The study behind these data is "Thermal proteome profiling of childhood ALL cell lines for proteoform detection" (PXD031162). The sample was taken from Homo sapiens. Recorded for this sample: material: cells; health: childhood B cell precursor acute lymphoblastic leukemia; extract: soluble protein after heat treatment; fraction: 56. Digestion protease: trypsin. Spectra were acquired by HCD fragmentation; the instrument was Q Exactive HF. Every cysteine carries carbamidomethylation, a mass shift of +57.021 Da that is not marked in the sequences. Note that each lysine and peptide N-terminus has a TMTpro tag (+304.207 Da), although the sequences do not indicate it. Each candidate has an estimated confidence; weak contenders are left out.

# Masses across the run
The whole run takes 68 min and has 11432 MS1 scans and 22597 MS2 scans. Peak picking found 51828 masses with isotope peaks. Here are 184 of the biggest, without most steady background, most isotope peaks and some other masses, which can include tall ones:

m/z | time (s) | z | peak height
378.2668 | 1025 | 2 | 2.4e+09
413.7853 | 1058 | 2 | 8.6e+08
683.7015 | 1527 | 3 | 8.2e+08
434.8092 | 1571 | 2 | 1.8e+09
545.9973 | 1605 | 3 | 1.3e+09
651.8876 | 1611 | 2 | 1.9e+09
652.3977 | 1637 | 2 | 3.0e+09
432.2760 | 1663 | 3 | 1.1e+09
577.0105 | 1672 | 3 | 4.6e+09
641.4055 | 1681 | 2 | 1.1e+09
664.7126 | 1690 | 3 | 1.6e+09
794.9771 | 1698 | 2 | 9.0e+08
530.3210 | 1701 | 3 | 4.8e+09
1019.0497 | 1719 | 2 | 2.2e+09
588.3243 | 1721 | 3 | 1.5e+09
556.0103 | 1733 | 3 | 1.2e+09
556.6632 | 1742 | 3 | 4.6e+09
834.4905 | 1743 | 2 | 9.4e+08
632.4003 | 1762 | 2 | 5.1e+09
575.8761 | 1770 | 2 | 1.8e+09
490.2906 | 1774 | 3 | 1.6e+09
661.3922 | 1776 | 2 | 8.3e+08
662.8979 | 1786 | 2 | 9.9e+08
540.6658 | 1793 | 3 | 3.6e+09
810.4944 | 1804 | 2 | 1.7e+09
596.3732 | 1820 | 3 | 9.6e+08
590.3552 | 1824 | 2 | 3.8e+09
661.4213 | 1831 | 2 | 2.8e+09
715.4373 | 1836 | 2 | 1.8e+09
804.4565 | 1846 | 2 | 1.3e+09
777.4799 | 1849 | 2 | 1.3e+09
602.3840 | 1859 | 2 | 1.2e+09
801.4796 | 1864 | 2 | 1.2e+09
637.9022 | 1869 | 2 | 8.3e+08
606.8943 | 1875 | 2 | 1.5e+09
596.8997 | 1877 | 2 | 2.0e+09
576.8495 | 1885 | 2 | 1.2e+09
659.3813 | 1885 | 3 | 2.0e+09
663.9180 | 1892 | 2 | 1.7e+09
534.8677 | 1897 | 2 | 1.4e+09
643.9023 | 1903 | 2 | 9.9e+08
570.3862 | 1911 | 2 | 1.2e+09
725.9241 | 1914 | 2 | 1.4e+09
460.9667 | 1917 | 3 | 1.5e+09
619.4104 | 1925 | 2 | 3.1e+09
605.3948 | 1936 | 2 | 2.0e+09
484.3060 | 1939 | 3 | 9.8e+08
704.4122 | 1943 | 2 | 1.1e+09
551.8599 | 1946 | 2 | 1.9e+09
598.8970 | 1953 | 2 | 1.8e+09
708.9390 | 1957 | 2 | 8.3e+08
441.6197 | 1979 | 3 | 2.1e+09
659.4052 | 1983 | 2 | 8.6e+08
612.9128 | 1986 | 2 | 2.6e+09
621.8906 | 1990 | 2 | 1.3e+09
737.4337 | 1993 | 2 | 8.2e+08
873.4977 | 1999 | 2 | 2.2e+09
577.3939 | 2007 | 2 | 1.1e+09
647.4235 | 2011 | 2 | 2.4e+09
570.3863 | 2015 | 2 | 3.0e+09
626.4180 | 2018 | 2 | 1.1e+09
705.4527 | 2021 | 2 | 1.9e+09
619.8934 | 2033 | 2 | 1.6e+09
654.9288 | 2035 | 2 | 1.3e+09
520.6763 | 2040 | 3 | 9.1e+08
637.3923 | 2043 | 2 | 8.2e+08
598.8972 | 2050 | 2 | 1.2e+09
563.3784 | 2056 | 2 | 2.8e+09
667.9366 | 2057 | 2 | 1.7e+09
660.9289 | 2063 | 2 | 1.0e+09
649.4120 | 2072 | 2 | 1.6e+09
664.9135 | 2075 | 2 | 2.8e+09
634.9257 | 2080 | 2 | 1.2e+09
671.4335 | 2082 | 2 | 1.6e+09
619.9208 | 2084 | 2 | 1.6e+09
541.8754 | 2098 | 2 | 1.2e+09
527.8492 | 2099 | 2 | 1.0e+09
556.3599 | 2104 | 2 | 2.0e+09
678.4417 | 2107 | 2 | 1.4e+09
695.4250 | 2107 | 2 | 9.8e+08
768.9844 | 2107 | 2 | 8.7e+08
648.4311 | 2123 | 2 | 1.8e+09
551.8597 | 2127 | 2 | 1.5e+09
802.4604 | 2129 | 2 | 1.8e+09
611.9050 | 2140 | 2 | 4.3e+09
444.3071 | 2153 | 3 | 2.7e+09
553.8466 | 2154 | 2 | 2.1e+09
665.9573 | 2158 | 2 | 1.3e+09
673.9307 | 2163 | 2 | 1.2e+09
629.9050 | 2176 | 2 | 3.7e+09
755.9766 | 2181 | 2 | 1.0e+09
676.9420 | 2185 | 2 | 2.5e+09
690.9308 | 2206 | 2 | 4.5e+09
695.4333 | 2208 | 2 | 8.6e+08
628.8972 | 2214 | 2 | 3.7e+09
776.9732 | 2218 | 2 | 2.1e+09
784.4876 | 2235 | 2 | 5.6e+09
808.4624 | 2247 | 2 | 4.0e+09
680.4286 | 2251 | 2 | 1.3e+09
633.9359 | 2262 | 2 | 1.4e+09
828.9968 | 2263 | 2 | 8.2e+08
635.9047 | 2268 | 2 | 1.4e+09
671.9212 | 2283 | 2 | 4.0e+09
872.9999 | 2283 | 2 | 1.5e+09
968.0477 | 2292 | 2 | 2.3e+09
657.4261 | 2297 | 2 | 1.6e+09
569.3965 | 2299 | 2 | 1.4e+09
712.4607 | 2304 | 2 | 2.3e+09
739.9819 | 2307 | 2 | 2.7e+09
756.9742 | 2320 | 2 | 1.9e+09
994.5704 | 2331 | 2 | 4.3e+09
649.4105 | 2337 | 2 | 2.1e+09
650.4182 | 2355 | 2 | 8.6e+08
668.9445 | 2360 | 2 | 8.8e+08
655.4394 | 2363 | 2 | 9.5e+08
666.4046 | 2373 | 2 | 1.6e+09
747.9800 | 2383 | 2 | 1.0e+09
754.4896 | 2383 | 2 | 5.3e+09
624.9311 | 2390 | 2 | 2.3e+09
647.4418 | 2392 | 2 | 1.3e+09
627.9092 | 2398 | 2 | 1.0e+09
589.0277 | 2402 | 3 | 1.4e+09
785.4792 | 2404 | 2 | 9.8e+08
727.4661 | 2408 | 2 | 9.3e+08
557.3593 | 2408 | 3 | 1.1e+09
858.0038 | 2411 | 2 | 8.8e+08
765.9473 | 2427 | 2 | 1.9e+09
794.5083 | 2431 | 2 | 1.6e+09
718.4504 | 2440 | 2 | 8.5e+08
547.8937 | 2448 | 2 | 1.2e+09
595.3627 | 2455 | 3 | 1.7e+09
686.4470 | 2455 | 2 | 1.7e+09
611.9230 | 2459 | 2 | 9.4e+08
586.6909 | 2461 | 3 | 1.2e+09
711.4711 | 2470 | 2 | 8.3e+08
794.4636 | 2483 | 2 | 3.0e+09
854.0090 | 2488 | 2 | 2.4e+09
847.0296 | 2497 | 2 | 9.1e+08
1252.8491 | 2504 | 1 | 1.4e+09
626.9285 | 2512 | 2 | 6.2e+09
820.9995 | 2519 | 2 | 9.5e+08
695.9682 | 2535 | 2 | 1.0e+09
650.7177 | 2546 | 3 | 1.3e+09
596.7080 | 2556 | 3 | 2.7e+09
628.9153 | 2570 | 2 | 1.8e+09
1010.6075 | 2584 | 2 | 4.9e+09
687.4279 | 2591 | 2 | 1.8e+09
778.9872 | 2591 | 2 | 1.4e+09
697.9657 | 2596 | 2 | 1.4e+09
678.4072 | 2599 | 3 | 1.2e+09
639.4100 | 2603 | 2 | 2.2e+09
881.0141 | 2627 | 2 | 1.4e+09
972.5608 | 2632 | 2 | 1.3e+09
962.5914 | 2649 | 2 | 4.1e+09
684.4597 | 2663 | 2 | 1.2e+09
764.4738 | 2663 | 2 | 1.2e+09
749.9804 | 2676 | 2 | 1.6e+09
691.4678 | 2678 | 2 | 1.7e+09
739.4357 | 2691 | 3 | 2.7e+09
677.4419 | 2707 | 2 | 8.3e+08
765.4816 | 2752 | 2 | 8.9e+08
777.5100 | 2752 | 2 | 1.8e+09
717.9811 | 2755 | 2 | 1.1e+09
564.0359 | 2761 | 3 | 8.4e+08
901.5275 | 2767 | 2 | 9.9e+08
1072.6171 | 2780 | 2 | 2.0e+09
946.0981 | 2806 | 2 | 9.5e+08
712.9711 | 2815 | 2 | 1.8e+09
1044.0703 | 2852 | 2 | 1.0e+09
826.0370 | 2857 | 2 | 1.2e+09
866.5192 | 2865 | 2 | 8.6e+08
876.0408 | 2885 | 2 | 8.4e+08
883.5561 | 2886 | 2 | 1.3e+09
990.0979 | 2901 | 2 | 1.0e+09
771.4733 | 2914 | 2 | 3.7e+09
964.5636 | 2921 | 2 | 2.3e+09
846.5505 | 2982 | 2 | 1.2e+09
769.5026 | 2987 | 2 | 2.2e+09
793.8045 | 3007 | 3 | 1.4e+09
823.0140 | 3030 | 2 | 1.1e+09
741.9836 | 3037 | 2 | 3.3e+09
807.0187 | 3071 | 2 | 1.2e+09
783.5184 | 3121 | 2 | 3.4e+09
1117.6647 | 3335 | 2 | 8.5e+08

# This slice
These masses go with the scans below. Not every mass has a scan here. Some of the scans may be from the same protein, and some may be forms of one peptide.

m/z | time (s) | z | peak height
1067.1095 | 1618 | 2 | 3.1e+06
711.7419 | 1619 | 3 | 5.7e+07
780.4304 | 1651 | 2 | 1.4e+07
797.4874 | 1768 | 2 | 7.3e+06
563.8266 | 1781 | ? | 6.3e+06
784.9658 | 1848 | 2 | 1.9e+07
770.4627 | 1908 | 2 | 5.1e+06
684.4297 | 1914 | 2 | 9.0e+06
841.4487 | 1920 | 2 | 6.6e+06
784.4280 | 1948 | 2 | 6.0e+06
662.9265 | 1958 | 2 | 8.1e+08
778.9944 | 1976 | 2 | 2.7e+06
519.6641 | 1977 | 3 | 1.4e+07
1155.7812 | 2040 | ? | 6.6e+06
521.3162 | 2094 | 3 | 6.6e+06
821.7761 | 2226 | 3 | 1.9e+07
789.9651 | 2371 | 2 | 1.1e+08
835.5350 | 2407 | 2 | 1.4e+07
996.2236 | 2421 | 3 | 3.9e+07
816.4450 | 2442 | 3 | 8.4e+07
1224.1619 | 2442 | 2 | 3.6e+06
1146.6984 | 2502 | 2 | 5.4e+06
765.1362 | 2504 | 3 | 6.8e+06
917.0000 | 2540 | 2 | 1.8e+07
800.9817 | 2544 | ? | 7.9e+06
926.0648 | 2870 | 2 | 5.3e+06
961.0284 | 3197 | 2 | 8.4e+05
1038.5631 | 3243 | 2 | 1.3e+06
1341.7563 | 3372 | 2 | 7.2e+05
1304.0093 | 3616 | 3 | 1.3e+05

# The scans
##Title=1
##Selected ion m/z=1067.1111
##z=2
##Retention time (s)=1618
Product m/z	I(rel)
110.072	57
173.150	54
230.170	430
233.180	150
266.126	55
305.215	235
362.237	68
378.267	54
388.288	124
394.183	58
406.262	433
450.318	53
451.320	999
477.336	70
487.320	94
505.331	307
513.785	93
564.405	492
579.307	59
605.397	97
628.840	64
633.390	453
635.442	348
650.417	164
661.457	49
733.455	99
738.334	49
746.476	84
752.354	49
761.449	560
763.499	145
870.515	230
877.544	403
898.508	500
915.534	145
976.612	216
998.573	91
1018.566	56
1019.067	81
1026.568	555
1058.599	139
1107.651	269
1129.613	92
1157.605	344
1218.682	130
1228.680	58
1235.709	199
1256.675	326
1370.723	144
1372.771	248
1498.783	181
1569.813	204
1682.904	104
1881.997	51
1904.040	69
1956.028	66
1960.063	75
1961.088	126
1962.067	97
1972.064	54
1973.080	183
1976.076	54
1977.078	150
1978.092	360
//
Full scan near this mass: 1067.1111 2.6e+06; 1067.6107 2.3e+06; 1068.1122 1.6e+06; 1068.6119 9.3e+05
First choice: TVQQHQMVNQALK
Chance of being right: 0.99
Protein: BolA-like protein 3 (BOLA3, Q53S33)
Annotated peaks:
ion	m/z
immonium H	110.07
internal QH	266.13
whole tag	305.22
a1	378.27
internal QQH	394.18
b1	406.26
y1	451.32
a2	477.34
b2-H2O	487.32
b2	505.33
b6 2+	513.79
y2	564.41
b7 2+	579.31
a3	605.40
b8 2+	628.84
b3	633.39
y3	635.44
a4	733.46
y4-NH3	746.48
b4	761.45
y4	763.50
a5	870.52
y5	877.54
b5	898.51
y6	976.61
a6	998.57
b6	1026.57
p-NH3 2+	1058.60
y7	1107.65
a7	1129.61
b7	1157.61
y8-NH3	1218.68
a8	1228.68
y8	1235.71
b8	1256.68
b9	1370.72
y9	1372.77
b10	1498.78
b11	1569.81
b12	1682.90

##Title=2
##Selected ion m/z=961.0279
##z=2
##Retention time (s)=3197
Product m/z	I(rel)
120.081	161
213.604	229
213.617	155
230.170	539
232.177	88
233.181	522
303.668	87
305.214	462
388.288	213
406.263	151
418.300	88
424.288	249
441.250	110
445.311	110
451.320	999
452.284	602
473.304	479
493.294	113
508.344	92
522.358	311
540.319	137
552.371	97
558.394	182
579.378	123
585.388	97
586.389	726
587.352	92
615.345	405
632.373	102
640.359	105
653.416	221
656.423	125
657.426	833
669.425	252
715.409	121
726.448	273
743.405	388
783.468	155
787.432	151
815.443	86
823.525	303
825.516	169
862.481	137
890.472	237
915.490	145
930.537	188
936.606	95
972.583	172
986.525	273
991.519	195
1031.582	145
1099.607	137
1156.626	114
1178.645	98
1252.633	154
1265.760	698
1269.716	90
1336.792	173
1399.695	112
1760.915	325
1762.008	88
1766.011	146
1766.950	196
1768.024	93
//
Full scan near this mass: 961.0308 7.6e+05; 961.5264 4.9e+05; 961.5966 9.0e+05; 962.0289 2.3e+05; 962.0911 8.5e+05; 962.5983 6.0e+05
First choice: FYQFTFNFAK
Chance of being right: 0.99
Protein: DCN1-like protein 1 (DCUN1D1, Q96GG9)
Annotated peaks:
ion	m/z
immonium F	120.08
whole tag	305.21
a1	424.29
y1	451.32
b1	452.28
y2	522.36
a2	587.35
b2	615.35
y3	669.43
a3	715.41
b3	743.41
y4	783.47
a4	862.48
b4	890.47
y5	930.54
b5	991.52
y6	1031.58
y7	1178.65
b7	1252.63
b8	1399.70

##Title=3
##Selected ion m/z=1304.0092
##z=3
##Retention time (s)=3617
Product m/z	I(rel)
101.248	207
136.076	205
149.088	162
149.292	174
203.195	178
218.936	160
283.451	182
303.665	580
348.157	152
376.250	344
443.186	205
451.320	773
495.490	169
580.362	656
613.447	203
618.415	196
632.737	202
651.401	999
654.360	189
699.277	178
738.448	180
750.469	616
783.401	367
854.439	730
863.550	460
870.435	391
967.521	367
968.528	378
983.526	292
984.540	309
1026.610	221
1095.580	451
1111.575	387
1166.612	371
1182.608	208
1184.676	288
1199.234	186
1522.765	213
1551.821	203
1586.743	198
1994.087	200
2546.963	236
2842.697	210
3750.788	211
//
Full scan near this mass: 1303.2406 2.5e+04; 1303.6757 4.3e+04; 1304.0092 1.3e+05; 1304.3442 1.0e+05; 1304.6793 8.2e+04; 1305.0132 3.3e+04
First choice: AFMEALQAGADISM(ox)IGQFGVGFYSAYLVAEK isolated at M+1
Chance of being right: 0.98
Protein: Heat shock protein HSP 90-alpha (HSP90AA1, P07900) (or a close relative)
Annotated peaks:
ion	m/z
immonium Y	136.08
internal ISM(ox)	348.16
b1	376.25
y1	451.32
y2	580.36
y3	651.40
b3	654.36
y4	750.47
b4	783.40
b5	854.44
y5	863.55
b6	967.52
b6 13C	968.53
y15-NH3 2+	983.53
y6	1026.61
b7	1095.58
b8	1166.61
y8	1184.68
y11	1551.82

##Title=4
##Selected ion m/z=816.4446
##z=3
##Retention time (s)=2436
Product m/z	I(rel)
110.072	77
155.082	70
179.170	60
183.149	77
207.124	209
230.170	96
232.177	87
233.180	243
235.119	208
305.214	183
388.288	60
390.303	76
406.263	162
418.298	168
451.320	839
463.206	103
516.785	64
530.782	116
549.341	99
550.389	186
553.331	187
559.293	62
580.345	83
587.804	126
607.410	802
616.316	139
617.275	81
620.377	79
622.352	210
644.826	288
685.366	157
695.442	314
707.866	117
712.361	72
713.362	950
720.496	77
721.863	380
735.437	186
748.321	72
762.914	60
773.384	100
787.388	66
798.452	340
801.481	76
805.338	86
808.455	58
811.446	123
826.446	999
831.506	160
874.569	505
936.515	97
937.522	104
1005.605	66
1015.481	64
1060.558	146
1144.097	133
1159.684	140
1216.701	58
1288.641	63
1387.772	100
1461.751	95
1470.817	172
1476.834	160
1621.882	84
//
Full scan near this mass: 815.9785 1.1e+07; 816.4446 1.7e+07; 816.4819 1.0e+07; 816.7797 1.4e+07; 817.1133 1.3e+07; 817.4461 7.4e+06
First choice: TFCIPHGGGGPGMGPIGVK
Chance of being right: 0.99
Protein: Glycine dehydrogenase (decarboxylating), mitochondrial (GLDC, P23378)
Annotated peaks:
ion	m/z
immonium H	110.07
internal GP	155.08
internal PH-CO	207.12
internal PH	235.12
whole tag	305.21
b1	406.26
y1	451.32
internal PHGGGG	463.21
b6 2+	530.78
y2	550.39
b2	553.33
b7 2+	559.29
y9 2+	580.35
b8 2+	587.80
y3	607.41
b9 2+	616.32
b10 2+	644.83
a3	685.37
b3	713.36
y4	720.50
b12 2+	721.86
y14 2+	762.91
b13 2+	787.39
a4	798.45
y15 2+	811.45
b4	826.45
y6	874.57
y7	1005.61
b6	1060.56
y9	1159.68
y10	1216.70
b10	1288.64
y13	1387.77
y15	1621.88

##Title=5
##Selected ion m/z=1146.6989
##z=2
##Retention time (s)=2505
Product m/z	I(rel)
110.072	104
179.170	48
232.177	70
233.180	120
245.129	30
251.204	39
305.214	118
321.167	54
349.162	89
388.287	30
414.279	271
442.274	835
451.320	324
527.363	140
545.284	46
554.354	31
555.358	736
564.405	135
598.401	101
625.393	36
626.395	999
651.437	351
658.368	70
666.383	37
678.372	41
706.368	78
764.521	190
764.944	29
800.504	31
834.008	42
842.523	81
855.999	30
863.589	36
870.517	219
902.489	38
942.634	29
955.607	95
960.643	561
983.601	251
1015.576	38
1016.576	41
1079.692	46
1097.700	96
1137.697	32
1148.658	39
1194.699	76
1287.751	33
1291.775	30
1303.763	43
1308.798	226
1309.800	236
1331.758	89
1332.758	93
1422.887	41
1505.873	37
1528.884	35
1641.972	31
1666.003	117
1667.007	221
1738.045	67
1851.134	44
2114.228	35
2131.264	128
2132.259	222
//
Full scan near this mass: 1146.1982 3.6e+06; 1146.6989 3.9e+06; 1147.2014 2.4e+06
First choice: HLAPFLPNHPVISLK isolated at M+1
Chance of being right: 0.98
Protein: Glycine dehydrogenase (decarboxylating), mitochondrial (GLDC, P23378)
Annotated peaks:
ion	m/z
immonium H	110.07
internal PF	245.13
whole tag	305.21
internal PNH	349.16
a1	414.28
b1	442.27
y1	451.32
a2	527.36
internal PNHPV	545.28
b2	555.36
y2	564.41
a3	598.40
b3	626.40
y3	651.44
internal PNHPVI	658.37
b9 2+	666.38
internal PFLPNH	706.37
y4	764.52
a5	842.52
y5	863.59
b5	870.52
y6-H2O	942.63
a6	955.61
y6	960.64
b6	983.60
y7-H2O	1079.69
y7	1097.70
b8	1194.70
y9-NH3	1291.78
a9	1303.76
y9	1308.80
y9 13C	1309.80
b9	1331.76
b9 13C	1332.76
y12	1666.00
y12 13C	1667.01

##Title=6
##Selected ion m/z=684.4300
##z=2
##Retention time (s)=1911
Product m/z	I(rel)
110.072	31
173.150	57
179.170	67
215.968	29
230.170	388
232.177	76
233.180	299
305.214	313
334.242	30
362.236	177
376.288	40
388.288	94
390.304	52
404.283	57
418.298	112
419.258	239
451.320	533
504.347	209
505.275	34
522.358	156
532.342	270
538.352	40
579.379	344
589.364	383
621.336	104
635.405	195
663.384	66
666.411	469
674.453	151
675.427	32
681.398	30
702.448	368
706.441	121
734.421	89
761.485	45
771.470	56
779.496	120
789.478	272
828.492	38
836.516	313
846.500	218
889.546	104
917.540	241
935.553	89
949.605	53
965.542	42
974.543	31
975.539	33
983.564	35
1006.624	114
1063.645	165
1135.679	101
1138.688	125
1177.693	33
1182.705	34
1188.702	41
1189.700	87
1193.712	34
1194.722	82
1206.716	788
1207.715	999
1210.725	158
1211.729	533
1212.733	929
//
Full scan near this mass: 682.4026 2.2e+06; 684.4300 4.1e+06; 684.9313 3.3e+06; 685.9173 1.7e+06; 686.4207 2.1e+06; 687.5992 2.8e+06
First choice: GGLGLSGAK
Chance of being right: 0.99
Protein: Cytochrome b-c1 complex subunit 2, mitochondrial (UQCRC2, P22695)
Annotated peaks:
ion	m/z
whole tag	305.21
a1	334.24
b1	362.24
b2	419.26
y1	451.32
a3	504.35
y2	522.36
b3	532.34
y3	579.38
b4	589.36
y4	666.41
a5	674.45
p-H2O 2+	675.43
b5	702.45
y5-H2O	761.49
b6-H2O	771.47
y5	779.50
b6	789.48
b7-H2O	828.49
y6	836.52
b7	846.50
a8	889.55
b8	917.54
y7	949.61
y8	1006.62

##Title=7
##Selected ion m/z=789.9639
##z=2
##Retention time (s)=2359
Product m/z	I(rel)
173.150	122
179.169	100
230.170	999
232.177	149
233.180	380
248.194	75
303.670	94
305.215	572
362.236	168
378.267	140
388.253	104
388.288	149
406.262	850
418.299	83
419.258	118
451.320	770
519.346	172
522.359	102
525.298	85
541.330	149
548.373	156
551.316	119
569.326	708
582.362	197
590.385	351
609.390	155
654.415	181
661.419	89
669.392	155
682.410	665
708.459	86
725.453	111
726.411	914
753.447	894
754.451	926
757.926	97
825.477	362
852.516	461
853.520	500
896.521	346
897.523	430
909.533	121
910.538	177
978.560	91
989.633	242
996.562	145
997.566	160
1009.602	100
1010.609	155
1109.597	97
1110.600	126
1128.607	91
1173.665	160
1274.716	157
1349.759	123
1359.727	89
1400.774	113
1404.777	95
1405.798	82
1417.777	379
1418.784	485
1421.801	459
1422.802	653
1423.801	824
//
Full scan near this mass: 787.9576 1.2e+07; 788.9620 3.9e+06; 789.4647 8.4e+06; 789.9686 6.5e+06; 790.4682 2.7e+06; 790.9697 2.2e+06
First choice: TYLAVGSMK isolated at M+1
Chance of being right: 0.99
Protein: Integrin alpha-4 (ITGA4, P13612)
Annotated peaks:
ion	m/z
whole tag	305.22
a1	378.27
b1	406.26
y1	451.32
a2	541.33
b2-H2O	551.32
b2	569.33
y2	582.36
a3	654.42
y3	669.39
b3	682.41
a4	725.45
y4	726.41
b4	753.45
b4 13C	754.45
y5	825.48
b5	852.52
b5 13C	853.52
y6	896.52
y6 13C	897.52
b6	909.53
b6 13C	910.54
b7-H2O	978.56
b7	996.56
b7 13C	997.57
y7	1009.60
y7 13C	1010.61
b8-H2O	1109.60
b8-H2O 13C	1110.60

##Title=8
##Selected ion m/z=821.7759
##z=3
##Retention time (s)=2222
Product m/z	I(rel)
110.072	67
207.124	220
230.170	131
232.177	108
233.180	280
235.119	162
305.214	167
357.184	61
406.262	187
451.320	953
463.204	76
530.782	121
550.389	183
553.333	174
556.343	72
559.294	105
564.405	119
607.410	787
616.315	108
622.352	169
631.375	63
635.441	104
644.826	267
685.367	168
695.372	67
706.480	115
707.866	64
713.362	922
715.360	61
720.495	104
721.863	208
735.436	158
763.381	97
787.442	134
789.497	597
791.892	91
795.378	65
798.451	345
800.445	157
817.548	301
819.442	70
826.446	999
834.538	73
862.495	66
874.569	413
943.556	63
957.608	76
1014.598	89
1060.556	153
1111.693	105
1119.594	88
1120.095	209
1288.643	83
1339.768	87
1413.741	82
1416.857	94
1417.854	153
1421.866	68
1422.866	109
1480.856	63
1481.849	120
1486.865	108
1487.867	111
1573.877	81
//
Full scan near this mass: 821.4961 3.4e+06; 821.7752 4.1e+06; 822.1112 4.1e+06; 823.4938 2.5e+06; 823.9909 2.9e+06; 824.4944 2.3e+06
Against scan 4, the neutral mass is about 15.99 Da heavier. Shared peaks include that scan's b10, b10 2+, b12 2+, y1, y2, y3, y4 and y6. Shifted by that mass, divided by the ion's charge: that scan's b13 2+ to 795.38, y15 2+ to 819.44.
First choice: TFCIPHGGGGPGM(ox)GPIGVK
Chance of being right: 0.99
Protein: Glycine dehydrogenase (decarboxylating), mitochondrial (GLDC, P23378)
Annotated peaks:
ion	m/z
immonium H	110.07
internal PH-CO	207.12
internal PH	235.12
whole tag	305.21
b1	406.26
y1	451.32
internal PHGGGG	463.20
b6 2+	530.78
y2	550.39
b2	553.33
b7 2+	559.29
y3	607.41
b9 2+	616.32
b10 2+	644.83
a3	685.37
b3	713.36
y4	720.50
b12 2+	721.86
y15-CH4SO 2+	787.44
b13 2+	795.38
a4	798.45
p-CH4SO 3+	800.45
y5	817.55
y15 2+	819.44
b4	826.45
y6	874.57
y7-CH4SO	957.61
b6	1060.56
b10	1288.64
y13-CH4SO	1339.77
y15-CH4SO	1573.88

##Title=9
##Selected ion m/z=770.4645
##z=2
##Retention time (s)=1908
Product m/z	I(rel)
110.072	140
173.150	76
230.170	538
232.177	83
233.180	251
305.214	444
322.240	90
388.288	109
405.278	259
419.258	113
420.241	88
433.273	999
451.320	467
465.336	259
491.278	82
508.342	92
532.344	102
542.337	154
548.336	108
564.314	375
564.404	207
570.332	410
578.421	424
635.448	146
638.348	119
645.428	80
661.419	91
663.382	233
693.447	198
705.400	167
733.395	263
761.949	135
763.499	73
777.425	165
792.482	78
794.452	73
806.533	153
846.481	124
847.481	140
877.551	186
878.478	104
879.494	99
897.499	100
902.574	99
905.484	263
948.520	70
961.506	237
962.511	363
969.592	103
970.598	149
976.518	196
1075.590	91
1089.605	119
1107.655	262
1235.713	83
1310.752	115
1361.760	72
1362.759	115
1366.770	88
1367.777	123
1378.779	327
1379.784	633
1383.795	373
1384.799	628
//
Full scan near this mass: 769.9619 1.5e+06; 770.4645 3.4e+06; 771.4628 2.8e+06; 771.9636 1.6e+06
Compared with scan 1, this peptide measures about 593.29 Da lighter. The peaks in common include scan 1's y1, y2, y4, y5 and y7. Moved by the same mass: that scan's b6 to 433.27 (b1 here), b7 to 564.31 (b2 here), b8 to 663.38 (b3 here), b9 to 777.43 (b4 here), b10 to 905.48 (b5 here).
First choice: QMVNQALK
Chance of being right: 0.99
Protein: BolA-like protein 3 (BOLA3, Q53S33)
Annotated peaks:
ion	m/z
whole tag	305.21
a1	405.28
b1	433.27
y1	451.32
b2	564.31
y2	564.40
b3	663.38
p-NH3 2+	761.95
y4	763.50
b4	777.43
y5	877.55
b5	905.48
a6	948.52
b6	976.52
b7	1089.61
y7	1107.66

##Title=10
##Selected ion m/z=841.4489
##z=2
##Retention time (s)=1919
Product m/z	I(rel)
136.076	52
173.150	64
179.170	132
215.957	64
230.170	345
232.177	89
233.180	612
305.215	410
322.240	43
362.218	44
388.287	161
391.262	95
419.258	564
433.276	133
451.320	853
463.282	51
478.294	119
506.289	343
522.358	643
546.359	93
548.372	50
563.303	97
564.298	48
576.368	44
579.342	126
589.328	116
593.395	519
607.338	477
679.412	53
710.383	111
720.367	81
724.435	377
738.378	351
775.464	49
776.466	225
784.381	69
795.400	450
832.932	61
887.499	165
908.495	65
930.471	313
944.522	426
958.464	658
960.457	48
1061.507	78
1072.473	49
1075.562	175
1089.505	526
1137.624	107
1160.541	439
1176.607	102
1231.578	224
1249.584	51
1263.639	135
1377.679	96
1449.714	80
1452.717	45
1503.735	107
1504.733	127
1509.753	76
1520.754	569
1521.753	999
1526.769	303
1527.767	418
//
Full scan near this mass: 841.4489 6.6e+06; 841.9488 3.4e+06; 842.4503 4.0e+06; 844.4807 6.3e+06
First choice: NSTMGYMAAK
Chance of being right: 0.99
Protein: Heat shock protein HSP 90-alpha (HSP90AA1, P07900)
Annotated peaks:
ion	m/z
immonium Y	136.08
whole tag	305.22
a1	391.26
b1	419.26
y1	451.32
a2	478.29
b2	506.29
y2	522.36
y3-NH3	576.37
a3	579.34
b3-H2O	589.33
y3	593.40
b3	607.34
a4	710.38
b4-H2O	720.37
y4	724.44
b4	738.38
b5	795.40
p-NH3 2+	832.93
y5	887.50
a6	930.47
y6	944.52
b6	958.46
a7	1061.51
b7-NH3	1072.47
y7	1075.56
b7	1089.51
b8	1160.54
y8	1176.61
b9	1231.58
y9	1263.64

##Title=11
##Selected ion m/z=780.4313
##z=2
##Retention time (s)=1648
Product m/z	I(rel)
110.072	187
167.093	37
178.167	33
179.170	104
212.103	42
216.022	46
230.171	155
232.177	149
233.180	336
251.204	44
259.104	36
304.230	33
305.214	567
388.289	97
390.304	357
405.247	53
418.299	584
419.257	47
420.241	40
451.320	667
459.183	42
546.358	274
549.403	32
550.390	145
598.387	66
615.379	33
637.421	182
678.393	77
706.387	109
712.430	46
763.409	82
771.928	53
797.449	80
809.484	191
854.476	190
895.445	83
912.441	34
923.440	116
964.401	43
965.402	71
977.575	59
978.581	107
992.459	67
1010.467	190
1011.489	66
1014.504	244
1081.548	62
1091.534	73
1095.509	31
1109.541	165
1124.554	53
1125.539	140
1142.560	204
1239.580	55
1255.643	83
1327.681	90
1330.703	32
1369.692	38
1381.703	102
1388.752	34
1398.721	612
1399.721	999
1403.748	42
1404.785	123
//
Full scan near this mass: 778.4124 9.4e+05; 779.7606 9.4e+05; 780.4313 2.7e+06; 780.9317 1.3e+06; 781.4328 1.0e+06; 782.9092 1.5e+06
First choice: IQCGCSVK
Chance of being right: 0.99
Protein: Glycine dehydrogenase (decarboxylating), mitochondrial (GLDC, P23378)
Annotated peaks:
ion	m/z
whole tag	305.21
a1	390.30
b1	418.30
y1	451.32
b2	546.36
y2	550.39
y3	637.42
a3	678.39
b3	706.39
b4	763.41
y4	797.45
y5	854.48
a5	895.45
b5	923.44
b6-H2O	992.46
b6	1010.47
y6	1014.50
a7	1081.55
b7-H2O	1091.53
b7	1109.54
y7-H2O	1124.55
y7-NH3	1125.54
y7	1142.56

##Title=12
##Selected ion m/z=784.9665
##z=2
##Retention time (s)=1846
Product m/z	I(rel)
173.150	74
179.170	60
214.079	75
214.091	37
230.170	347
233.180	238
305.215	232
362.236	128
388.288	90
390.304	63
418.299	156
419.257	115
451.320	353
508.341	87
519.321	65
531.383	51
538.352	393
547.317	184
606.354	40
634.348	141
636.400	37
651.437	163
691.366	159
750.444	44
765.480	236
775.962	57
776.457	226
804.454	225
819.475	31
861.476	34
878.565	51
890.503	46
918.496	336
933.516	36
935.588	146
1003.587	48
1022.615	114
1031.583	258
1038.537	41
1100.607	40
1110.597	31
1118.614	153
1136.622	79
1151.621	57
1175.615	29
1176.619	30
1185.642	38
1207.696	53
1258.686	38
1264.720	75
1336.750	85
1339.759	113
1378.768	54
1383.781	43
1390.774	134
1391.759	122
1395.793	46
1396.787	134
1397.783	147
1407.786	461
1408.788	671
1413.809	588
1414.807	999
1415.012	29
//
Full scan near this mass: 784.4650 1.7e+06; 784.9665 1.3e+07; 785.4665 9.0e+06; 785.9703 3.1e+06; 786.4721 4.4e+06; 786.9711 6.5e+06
First choice: GGQSGLNLSK
Chance of being right: 0.99
Protein: Lymphoid-specific helicase (HELLS, Q9NRZ9)
Annotated peaks:
ion	m/z
whole tag	305.22
b1	362.24
b2	419.26
y1	451.32
a3	519.32
y2	538.35
b3	547.32
a4	606.35
b4	634.35
y3	651.44
b5	691.37
y4	765.48
p-H2O 2+	775.96
p-NH3 2+	776.46
b6	804.45
y5	878.57
a7	890.50
b7	918.50
y6	935.59
a8	1003.59
y7	1022.62
b8	1031.58
b9-H2O	1100.61
b9	1118.61
y9	1207.70

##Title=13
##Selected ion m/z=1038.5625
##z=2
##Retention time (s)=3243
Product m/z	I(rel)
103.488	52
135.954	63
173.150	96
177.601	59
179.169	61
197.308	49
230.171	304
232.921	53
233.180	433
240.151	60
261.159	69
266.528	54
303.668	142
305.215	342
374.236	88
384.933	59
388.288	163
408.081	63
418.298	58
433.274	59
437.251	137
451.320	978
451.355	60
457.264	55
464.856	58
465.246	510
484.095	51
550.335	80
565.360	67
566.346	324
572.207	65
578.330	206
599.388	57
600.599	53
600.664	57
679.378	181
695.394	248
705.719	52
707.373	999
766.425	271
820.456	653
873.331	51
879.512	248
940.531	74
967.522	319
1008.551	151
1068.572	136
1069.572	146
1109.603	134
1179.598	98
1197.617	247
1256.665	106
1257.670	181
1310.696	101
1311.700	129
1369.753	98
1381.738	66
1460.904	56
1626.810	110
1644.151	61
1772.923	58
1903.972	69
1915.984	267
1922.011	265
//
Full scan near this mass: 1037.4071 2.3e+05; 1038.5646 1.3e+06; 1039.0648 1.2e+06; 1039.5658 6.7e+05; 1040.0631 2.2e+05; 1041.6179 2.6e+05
First choice: CLELFTELAEDK
Chance of being right: 0.99
Protein: Heat shock protein HSP 90-alpha (HSP90AA1, P07900)
Annotated peaks:
ion	m/z
internal LF	261.16
whole tag	305.22
a1	437.25
y1	451.32
b1	465.25
a2	550.34
y2	566.35
b2	578.33
a3	679.38
y3	695.39
b3	707.37
y4	766.43
b4	820.46
y5	879.51
b5	967.52
y6	1008.55
b6	1068.57
b6 13C	1069.57
y7	1109.60
b7-H2O	1179.60
b7	1197.62
y8	1256.67
b8	1310.70
b8 13C	1311.70
y9	1369.75
b9	1381.74

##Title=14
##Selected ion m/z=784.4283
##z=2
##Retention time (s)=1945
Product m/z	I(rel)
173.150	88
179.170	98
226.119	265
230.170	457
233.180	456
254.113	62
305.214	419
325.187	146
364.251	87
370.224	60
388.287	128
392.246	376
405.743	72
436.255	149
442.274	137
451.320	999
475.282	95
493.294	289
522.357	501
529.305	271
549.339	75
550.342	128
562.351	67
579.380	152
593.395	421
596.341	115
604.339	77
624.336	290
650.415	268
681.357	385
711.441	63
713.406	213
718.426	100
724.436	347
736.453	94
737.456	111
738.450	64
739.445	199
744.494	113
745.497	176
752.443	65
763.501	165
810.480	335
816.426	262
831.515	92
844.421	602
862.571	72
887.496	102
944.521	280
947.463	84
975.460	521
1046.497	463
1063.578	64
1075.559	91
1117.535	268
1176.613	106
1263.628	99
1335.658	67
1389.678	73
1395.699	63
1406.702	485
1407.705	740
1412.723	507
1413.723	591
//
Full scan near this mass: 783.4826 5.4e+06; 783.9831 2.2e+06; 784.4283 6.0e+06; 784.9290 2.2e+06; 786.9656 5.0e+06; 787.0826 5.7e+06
Relative to scan 10, this peptide measures about 114.04 Da lighter. The peaks in common include scan 10's y1, y2, y3, y4, y5, y6, y7 and y8. Moved by the same mass: scan 10's b2 to 392.25 (b1 here), b3 to 493.29 (b2 here), b4 to 624.34 (b3 here), b5 to 681.36 (b4 here), b6 to 844.42 (b5 here).
First choice: STMGYMAAK
Chance of being right: 0.99
Protein: Heat shock protein HSP 90-alpha (HSP90AA1, P07900)
Annotated peaks:
ion	m/z
whole tag	305.21
a1	364.25
b1	392.25
y1	451.32
b2-H2O	475.28
b2	493.29
y2	522.36
y3	593.40
a3	596.34
b3	624.34
b4	681.36
y4	724.44
a5	816.43
b5	844.42
y5	887.50
y6	944.52
a6	947.46
b6	975.46
b7	1046.50
y7	1075.56
b8	1117.54
y8	1176.61

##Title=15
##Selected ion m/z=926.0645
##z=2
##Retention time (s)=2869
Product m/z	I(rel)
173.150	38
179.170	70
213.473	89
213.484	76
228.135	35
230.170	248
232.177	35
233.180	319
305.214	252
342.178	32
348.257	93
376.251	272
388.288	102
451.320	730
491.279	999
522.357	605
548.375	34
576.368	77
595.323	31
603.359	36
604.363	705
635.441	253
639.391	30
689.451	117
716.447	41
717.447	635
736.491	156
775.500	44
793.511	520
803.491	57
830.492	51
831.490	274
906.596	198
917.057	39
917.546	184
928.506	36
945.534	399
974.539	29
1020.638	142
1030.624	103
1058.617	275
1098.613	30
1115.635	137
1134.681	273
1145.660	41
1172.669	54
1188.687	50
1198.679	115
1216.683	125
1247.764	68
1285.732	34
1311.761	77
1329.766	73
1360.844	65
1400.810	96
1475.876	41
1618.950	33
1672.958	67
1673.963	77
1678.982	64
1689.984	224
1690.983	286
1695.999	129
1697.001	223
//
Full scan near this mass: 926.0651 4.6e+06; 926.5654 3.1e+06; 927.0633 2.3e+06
First choice: ADLINNLGTIAK
Chance of being right: 0.99
Protein: Heat shock protein HSP 90-alpha (HSP90AA1, P07900) (or a close relative)
Annotated peaks:
ion	m/z
internal IN	228.14
whole tag	305.21
internal INN	342.18
a1	348.26
b1	376.25
y1	451.32
b2	491.28
y2	522.36
a3	576.37
b3	604.36
y3	635.44
a4	689.45
b4	717.45
y4	736.49
y5-H2O	775.50
y5	793.51
a5	803.49
b5	831.49
y6	906.60
p-H2O 2+	917.06
p-NH3 2+	917.55
b6-NH3	928.51
b6	945.53
y7	1020.64
a7	1030.62
b7	1058.62
b8-NH3	1098.61
b8	1115.64
y8	1134.68
a9	1188.69
b9-H2O	1198.68
b9	1216.68
y9	1247.76
b10-H2O	1311.76
b10	1329.77
y10	1360.84
b11	1400.81
y11	1475.88

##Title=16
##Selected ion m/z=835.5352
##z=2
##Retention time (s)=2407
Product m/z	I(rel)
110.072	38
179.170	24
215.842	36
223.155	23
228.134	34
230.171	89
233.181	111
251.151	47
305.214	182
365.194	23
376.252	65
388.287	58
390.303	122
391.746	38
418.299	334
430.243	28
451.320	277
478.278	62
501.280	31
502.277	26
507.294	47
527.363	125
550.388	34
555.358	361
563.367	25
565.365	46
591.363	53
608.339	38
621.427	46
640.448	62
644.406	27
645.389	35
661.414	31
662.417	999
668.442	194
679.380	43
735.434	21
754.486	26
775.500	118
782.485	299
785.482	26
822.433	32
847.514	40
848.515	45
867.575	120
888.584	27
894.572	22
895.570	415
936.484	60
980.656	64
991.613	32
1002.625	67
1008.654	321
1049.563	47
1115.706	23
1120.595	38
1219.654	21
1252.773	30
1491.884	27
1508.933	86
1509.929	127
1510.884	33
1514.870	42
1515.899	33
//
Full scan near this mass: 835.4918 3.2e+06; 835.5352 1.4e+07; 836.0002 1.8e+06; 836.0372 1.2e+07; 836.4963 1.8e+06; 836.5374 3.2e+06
First choice: LHINLIPNK
Chance of being right: 0.99
Protein: Heat shock protein HSP 90-alpha (HSP90AA1, P07900) (or a close relative)
Annotated peaks:
ion	m/z
immonium H	110.07
internal HI-CO	223.16
internal IN	228.13
internal HI	251.15
whole tag	305.21
internal HIN	365.19
a1	390.30
b4 2+	391.75
b1	418.30
y1	451.32
internal HINL	478.28
a2	527.36
b2	555.36
y2	565.37
a3	640.45
y3-H2O	644.41
y3-NH3	645.39
y3	662.42
b3	668.44
a4	754.49
y4	775.50
b4	782.49
a5	867.58
y5	888.58
b5	895.57
a6	980.66
y6	1002.63
b6	1008.65
y7	1115.71
y8	1252.77

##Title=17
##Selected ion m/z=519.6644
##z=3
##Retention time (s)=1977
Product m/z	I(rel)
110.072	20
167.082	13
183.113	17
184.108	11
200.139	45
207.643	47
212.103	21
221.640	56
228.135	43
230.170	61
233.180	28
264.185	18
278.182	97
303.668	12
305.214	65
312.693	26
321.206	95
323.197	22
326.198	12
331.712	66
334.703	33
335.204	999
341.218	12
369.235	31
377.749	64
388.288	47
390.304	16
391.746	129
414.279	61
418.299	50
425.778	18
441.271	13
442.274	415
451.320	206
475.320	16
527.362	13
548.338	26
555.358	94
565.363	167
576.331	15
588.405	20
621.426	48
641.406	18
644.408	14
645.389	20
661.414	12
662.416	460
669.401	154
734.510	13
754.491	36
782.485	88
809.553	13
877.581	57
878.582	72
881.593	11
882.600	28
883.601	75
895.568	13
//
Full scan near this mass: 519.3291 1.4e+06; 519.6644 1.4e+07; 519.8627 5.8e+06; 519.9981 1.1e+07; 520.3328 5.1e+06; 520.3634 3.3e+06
Compared with scan 16, this peptide measures about 113.08 Da lighter. Recurring here: scan 16's y1, y2 and y3. Shifted by that mass, divided by the ion's charge: that scan's b2 to 442.27 (b1 here), b3 to 555.36 (b2 here), b4 to 669.40 (b3 here), b4 2+ to 335.20 (b3 2+ here), b5 to 782.49 (b4 here).
First choice: HINLIPNK
Chance of being right: 0.99
Protein: Heat shock protein HSP 90-alpha (HSP90AA1, P07900) (or a close relative)
Annotated peaks:
ion	m/z
immonium H	110.07
internal PN-CO	184.11
internal IN-CO	200.14
internal PN	212.10
b1 2+	221.64
internal IN	228.14
b2 2+	278.18
whole tag	305.21
y3-NH3 2+	323.20
b3-H2O 2+	326.20
y3 2+	331.71
b3 2+	335.20
internal INL	341.22
b4 2+	391.75
a1	414.28
b1	442.27
y1	451.32
a2	527.36
y2-NH3	548.34
b2	555.36
y2	565.36
a3	641.41
y3-H2O	644.41
y3-NH3	645.39
y3	662.42
b3	669.40
a4	754.49
b4	782.49
b5	895.57

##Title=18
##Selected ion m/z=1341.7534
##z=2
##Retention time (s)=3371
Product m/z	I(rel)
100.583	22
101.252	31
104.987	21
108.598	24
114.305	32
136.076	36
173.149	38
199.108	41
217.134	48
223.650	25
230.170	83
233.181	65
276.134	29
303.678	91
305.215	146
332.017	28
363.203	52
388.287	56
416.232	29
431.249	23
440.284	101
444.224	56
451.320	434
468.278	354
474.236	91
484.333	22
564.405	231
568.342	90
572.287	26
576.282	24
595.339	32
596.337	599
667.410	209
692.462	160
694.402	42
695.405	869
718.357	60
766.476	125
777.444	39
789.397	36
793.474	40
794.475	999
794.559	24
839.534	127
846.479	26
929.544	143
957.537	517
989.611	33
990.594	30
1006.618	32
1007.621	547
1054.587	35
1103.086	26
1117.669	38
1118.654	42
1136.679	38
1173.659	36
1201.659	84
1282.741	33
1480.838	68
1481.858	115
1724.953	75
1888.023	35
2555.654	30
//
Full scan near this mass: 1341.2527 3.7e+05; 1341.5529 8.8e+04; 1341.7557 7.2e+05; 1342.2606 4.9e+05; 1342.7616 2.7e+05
First choice: YQVVYPFPTFQPAFQLK isolated at M+1
Chance of being right: 0.99
Protein: DDB1- and CUL4-associated factor 15 (DCAF15, Q66K64)
Annotated peaks:
ion	m/z
immonium Y	136.08
internal PT	199.11
internal FQ	276.13
whole tag	305.22
a1	440.28
internal FQPA	444.22
y1	451.32
b1	468.28
internal PTFQ	474.24
y2	564.41
a2	568.34
b2	596.34
a3	667.41
y3	692.46
b3	695.41
internal PFPTFQ	718.36
a4	766.48
b4-NH3	777.44
b4	794.48
y4	839.53
a5	929.54
b5	957.54
y6-NH3	990.59
y6	1007.62
b6	1054.59
y7-NH3	1118.65
a7	1173.66
b7	1201.66
y8	1282.74
y10	1480.84
y13	1888.02

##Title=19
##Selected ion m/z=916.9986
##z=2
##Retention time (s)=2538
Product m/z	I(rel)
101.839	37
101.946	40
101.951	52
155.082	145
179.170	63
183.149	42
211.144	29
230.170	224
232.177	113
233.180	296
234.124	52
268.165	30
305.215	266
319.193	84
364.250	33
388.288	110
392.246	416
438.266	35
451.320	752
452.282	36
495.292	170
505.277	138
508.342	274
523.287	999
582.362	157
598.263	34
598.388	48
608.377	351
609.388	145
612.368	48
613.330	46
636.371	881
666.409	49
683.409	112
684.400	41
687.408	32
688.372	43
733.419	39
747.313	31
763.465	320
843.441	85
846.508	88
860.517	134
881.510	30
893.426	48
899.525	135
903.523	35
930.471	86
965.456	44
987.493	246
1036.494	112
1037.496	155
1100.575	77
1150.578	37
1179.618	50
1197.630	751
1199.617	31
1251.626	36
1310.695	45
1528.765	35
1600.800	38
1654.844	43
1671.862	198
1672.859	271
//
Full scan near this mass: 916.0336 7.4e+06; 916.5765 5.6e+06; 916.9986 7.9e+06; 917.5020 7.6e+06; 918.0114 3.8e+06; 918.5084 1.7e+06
First choice: SMIPLGSCTMK
Chance of being right: 0.99
Protein: Glycine dehydrogenase (decarboxylating), mitochondrial (GLDC, P23378)
Annotated peaks:
ion	m/z
internal IP-CO	183.15
internal IP	211.14
internal PLG	268.17
whole tag	305.22
a1	364.25
b1	392.25
y1	451.32
a2	495.29
b2-H2O	505.28
b2	523.29
y2	582.36
a3	608.38
b3	636.37
y3	683.41
b4	733.42
y4	843.44
b5	846.51
b6	903.52
y5	930.47
y6	987.49
y7	1100.58
y8-H2O	1179.62
y8	1197.63

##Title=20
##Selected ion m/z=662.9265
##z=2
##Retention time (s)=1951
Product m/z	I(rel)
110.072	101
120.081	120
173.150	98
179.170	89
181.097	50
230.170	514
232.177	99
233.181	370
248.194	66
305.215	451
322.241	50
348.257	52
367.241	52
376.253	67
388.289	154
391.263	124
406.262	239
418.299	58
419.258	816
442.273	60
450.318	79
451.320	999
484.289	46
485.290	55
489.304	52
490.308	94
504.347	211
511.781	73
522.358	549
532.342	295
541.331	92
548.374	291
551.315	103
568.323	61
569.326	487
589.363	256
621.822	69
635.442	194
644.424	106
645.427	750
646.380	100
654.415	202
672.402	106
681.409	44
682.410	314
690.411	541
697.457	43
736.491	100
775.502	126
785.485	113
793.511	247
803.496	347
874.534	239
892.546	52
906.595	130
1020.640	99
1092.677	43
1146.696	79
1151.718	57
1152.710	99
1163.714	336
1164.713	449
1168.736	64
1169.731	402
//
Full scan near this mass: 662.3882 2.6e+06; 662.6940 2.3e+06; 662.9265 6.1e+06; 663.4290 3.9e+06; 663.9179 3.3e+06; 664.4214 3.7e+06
Against scan 15, this peptide measures about 526.28 Da lighter. The peaks in common include scan 15's y1, y2, y3, y4, y5 and y6. Moved by the same mass: scan 15's b6 to 419.26 (b1 here), b7 to 532.34 (b2 here), b8 to 589.36 (b3 here), b9 to 690.41 (b4 here), b10 to 803.50 (b5 here).
First choice: NLGTIAK
Chance of being right: 0.90
Protein: Heat shock protein HSP 90-alpha (HSP90AA1, P07900) (or a close relative)
Annotated peaks:
ion	m/z
whole tag	305.22
a1	391.26
b1	419.26
y1	451.32
a2	504.35
y2	522.36
b2	532.34
b3	589.36
y3	635.44
p-NH3 2+	654.42
b4-H2O	672.40
b4	690.41
y4	736.49
y5-H2O	775.50
b5-H2O	785.49
y5	793.51
b5	803.50
b6	874.53
y6	906.60

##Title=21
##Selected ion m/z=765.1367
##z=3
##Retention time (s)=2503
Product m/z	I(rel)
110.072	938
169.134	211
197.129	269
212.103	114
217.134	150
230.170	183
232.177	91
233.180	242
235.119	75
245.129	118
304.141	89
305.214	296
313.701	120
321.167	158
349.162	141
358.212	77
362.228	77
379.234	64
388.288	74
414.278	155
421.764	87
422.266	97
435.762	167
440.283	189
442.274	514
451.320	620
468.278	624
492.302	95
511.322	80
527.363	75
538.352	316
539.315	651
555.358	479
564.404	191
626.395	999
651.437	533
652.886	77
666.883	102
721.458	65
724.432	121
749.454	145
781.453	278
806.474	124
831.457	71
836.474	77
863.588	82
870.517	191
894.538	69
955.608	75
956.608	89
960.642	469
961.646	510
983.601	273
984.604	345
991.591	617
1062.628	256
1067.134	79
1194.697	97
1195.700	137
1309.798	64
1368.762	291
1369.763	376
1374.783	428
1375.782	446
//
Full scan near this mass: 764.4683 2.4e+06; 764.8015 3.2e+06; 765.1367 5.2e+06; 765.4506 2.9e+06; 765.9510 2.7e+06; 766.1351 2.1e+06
First choice: HLAPFLPNHPVISLK isolated at M+2
Chance of being right: 0.98
Protein: Glycine dehydrogenase (decarboxylating), mitochondrial (GLDC, P23378)
Annotated peaks:
ion	m/z
immonium H	110.07
internal PV-CO	169.13
internal PV	197.13
internal PN	212.10
internal PF-CO	217.13
internal HP	235.12
internal PF	245.13
whole tag	305.21
b3 2+	313.70
internal PNH	349.16
internal PFL	358.21
b4 2+	362.23
a1	414.28
b5 2+	435.76
b1	442.27
y1	451.32
b6 2+	492.30
a2	527.36
b2	555.36
y2	564.40
b3	626.40
y3	651.44
y5	863.59
b5	870.52
a6	955.61
a6 13C	956.61
y6	960.64
y6 13C	961.65
b6	983.60
b6 13C	984.60
b8	1194.70
b8 13C	1195.70

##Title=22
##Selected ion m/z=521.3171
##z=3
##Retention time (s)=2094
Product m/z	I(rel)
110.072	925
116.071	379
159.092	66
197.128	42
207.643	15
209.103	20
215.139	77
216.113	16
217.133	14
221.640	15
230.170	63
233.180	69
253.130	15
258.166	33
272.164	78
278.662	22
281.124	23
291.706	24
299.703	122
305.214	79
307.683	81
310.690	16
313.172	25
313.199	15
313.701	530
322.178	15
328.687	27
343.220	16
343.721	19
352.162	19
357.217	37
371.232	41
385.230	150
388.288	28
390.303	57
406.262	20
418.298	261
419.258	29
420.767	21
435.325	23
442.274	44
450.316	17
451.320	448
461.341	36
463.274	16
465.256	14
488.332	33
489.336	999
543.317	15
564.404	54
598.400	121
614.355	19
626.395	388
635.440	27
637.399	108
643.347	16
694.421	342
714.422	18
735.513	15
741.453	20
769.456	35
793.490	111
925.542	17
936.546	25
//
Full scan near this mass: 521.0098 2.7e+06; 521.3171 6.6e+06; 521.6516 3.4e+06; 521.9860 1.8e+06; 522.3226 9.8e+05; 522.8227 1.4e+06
First choice: LAHE(me)VGWK
Chance of being right: 0.90
Protein: Large ribosomal subunit protein uL13 (RPL13A, P40429)
Annotated peaks:
ion	m/z
immonium H	110.07
immonium W	159.09
internal AH	209.10
internal HE(me)-CO	253.13
internal HE(me)	281.12
whole tag	305.21
y2-NH3 2+	310.69
b3 2+	313.70
internal AHE(me)	352.16
b4 2+	385.23
a1	390.30
b1	418.30
y1	451.32
a2	461.34
b6 2+	463.27
b2	489.34
a3	598.40
b3	626.40
y2	637.40
y3	694.42
a4	741.45
b4	769.46
y4	793.49
b6	925.54
y5	936.55

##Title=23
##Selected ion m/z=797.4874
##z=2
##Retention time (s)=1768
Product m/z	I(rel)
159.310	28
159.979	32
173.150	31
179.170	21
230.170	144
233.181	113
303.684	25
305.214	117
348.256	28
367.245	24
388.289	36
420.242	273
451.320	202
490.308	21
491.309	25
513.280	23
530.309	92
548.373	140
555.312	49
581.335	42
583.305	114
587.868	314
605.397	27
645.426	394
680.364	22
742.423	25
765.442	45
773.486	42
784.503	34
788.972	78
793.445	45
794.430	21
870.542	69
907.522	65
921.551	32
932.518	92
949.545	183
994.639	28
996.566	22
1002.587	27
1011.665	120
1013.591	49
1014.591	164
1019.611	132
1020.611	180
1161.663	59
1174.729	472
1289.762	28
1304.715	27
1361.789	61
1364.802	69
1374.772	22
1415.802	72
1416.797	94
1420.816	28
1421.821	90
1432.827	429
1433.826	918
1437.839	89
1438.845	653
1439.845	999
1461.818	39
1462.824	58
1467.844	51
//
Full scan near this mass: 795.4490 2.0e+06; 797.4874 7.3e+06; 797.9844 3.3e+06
First choice: DYPLRPPK
Chance of being right: 0.99
Protein: Ubiquitin-conjugating enzyme E2 G1 (UBE2G1, P62253)
Annotated peaks:
ion	m/z
whole tag	305.21
internal PLR	367.25
b1	420.24
y1	451.32
internal YPLR	530.31
y2	548.37
a2	555.31
b2	583.31
y7 2+	587.87
y3	645.43
b3	680.36
y4-NH3	784.50
p-NH3 2+	788.97
b4	793.45
a5	921.55
b5-NH3	932.52
b5	949.55
y6-NH3	994.64
y6	1011.67
y7	1174.73

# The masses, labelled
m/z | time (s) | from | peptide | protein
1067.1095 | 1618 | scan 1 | TVQQHQMVNQALK | BOLA3
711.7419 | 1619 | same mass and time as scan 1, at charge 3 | TVQQHQMVNQALK | BOLA3
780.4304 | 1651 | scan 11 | IQCGCSVK | GLDC
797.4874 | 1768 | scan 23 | DYPLRPPK | UBE2G1
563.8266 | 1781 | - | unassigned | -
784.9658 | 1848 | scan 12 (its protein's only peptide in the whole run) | GGQSGLNLSK | HELLS (rests on one peptide)
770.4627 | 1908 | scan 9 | QMVNQALK | BOLA3
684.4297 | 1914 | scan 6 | GGLGLSGAK | UQCRC2
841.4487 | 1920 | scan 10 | NSTMGYMAAK | HSP90AA1
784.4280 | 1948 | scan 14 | STMGYMAAK | HSP90AA1
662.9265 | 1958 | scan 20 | NLGTIAK | HSP90AA1 (or a close relative)
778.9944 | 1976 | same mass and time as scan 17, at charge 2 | HINLIPNK | HSP90AA1 (or a close relative)
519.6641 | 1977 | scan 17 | HINLIPNK | HSP90AA1 (or a close relative)
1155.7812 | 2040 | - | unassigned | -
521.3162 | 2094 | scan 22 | LAHE(me)VGWK | RPL13A
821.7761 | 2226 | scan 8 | TFCIPHGGGGPGM(ox)GPIGVK | GLDC
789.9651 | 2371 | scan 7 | TYLAVGSMK isolated at M+1 | ITGA4
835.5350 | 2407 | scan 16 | LHINLIPNK | HSP90AA1 (or a close relative)
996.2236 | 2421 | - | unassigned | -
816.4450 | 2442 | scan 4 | TFCIPHGGGGPGMGPIGVK | GLDC
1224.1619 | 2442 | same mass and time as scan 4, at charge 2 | TFCIPHGGGGPGMGPIGVK | GLDC
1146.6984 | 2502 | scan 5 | HLAPFLPNHPVISLK isolated at M+1 | GLDC
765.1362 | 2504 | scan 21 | HLAPFLPNHPVISLK isolated at M+2 | GLDC
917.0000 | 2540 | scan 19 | SMIPLGSCTMK | GLDC
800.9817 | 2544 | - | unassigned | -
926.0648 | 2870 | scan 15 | ADLINNLGTIAK | HSP90AA1 (or a close relative)
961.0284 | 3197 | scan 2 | FYQFTFNFAK | DCUN1D1
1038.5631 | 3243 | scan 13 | CLELFTELAEDK | HSP90AA1
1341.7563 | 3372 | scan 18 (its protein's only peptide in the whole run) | YQVVYPFPTFQPAFQLK isolated at M+1 | DCAF15 (rests on one peptide)
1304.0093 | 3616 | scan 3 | AFMEALQAGADISM(ox)IGQFGVGFYSAYLVAEK isolated at M+1 | HSP90AA1 (or a close relative)

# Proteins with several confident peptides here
- Scans 1 and 9: 2 peptides of BolA-like protein 3 (BOLA3, Q53S33). These scans cover residues 77-89 of its 107 residues.
- Scans 3, 10, 13, 14, 15, 16, 17 and 20: 8 peptides of Heat shock protein HSP 90-alpha (HSP90AA1, P07900). These scans cover residues 76-84, 101-112, 117-147, 420-431 and 622-631 of its 732 residues. 5 of the peptides could also come from a close relative.
- Scans 4, 5, 8, 11, 19 and 21: 4 peptides of Glycine dehydrogenase (decarboxylating), mitochondrial (GLDC, P23378). These scans cover residues 440-447, 551-561, 755-773 and 775-789 of its 1020 residues.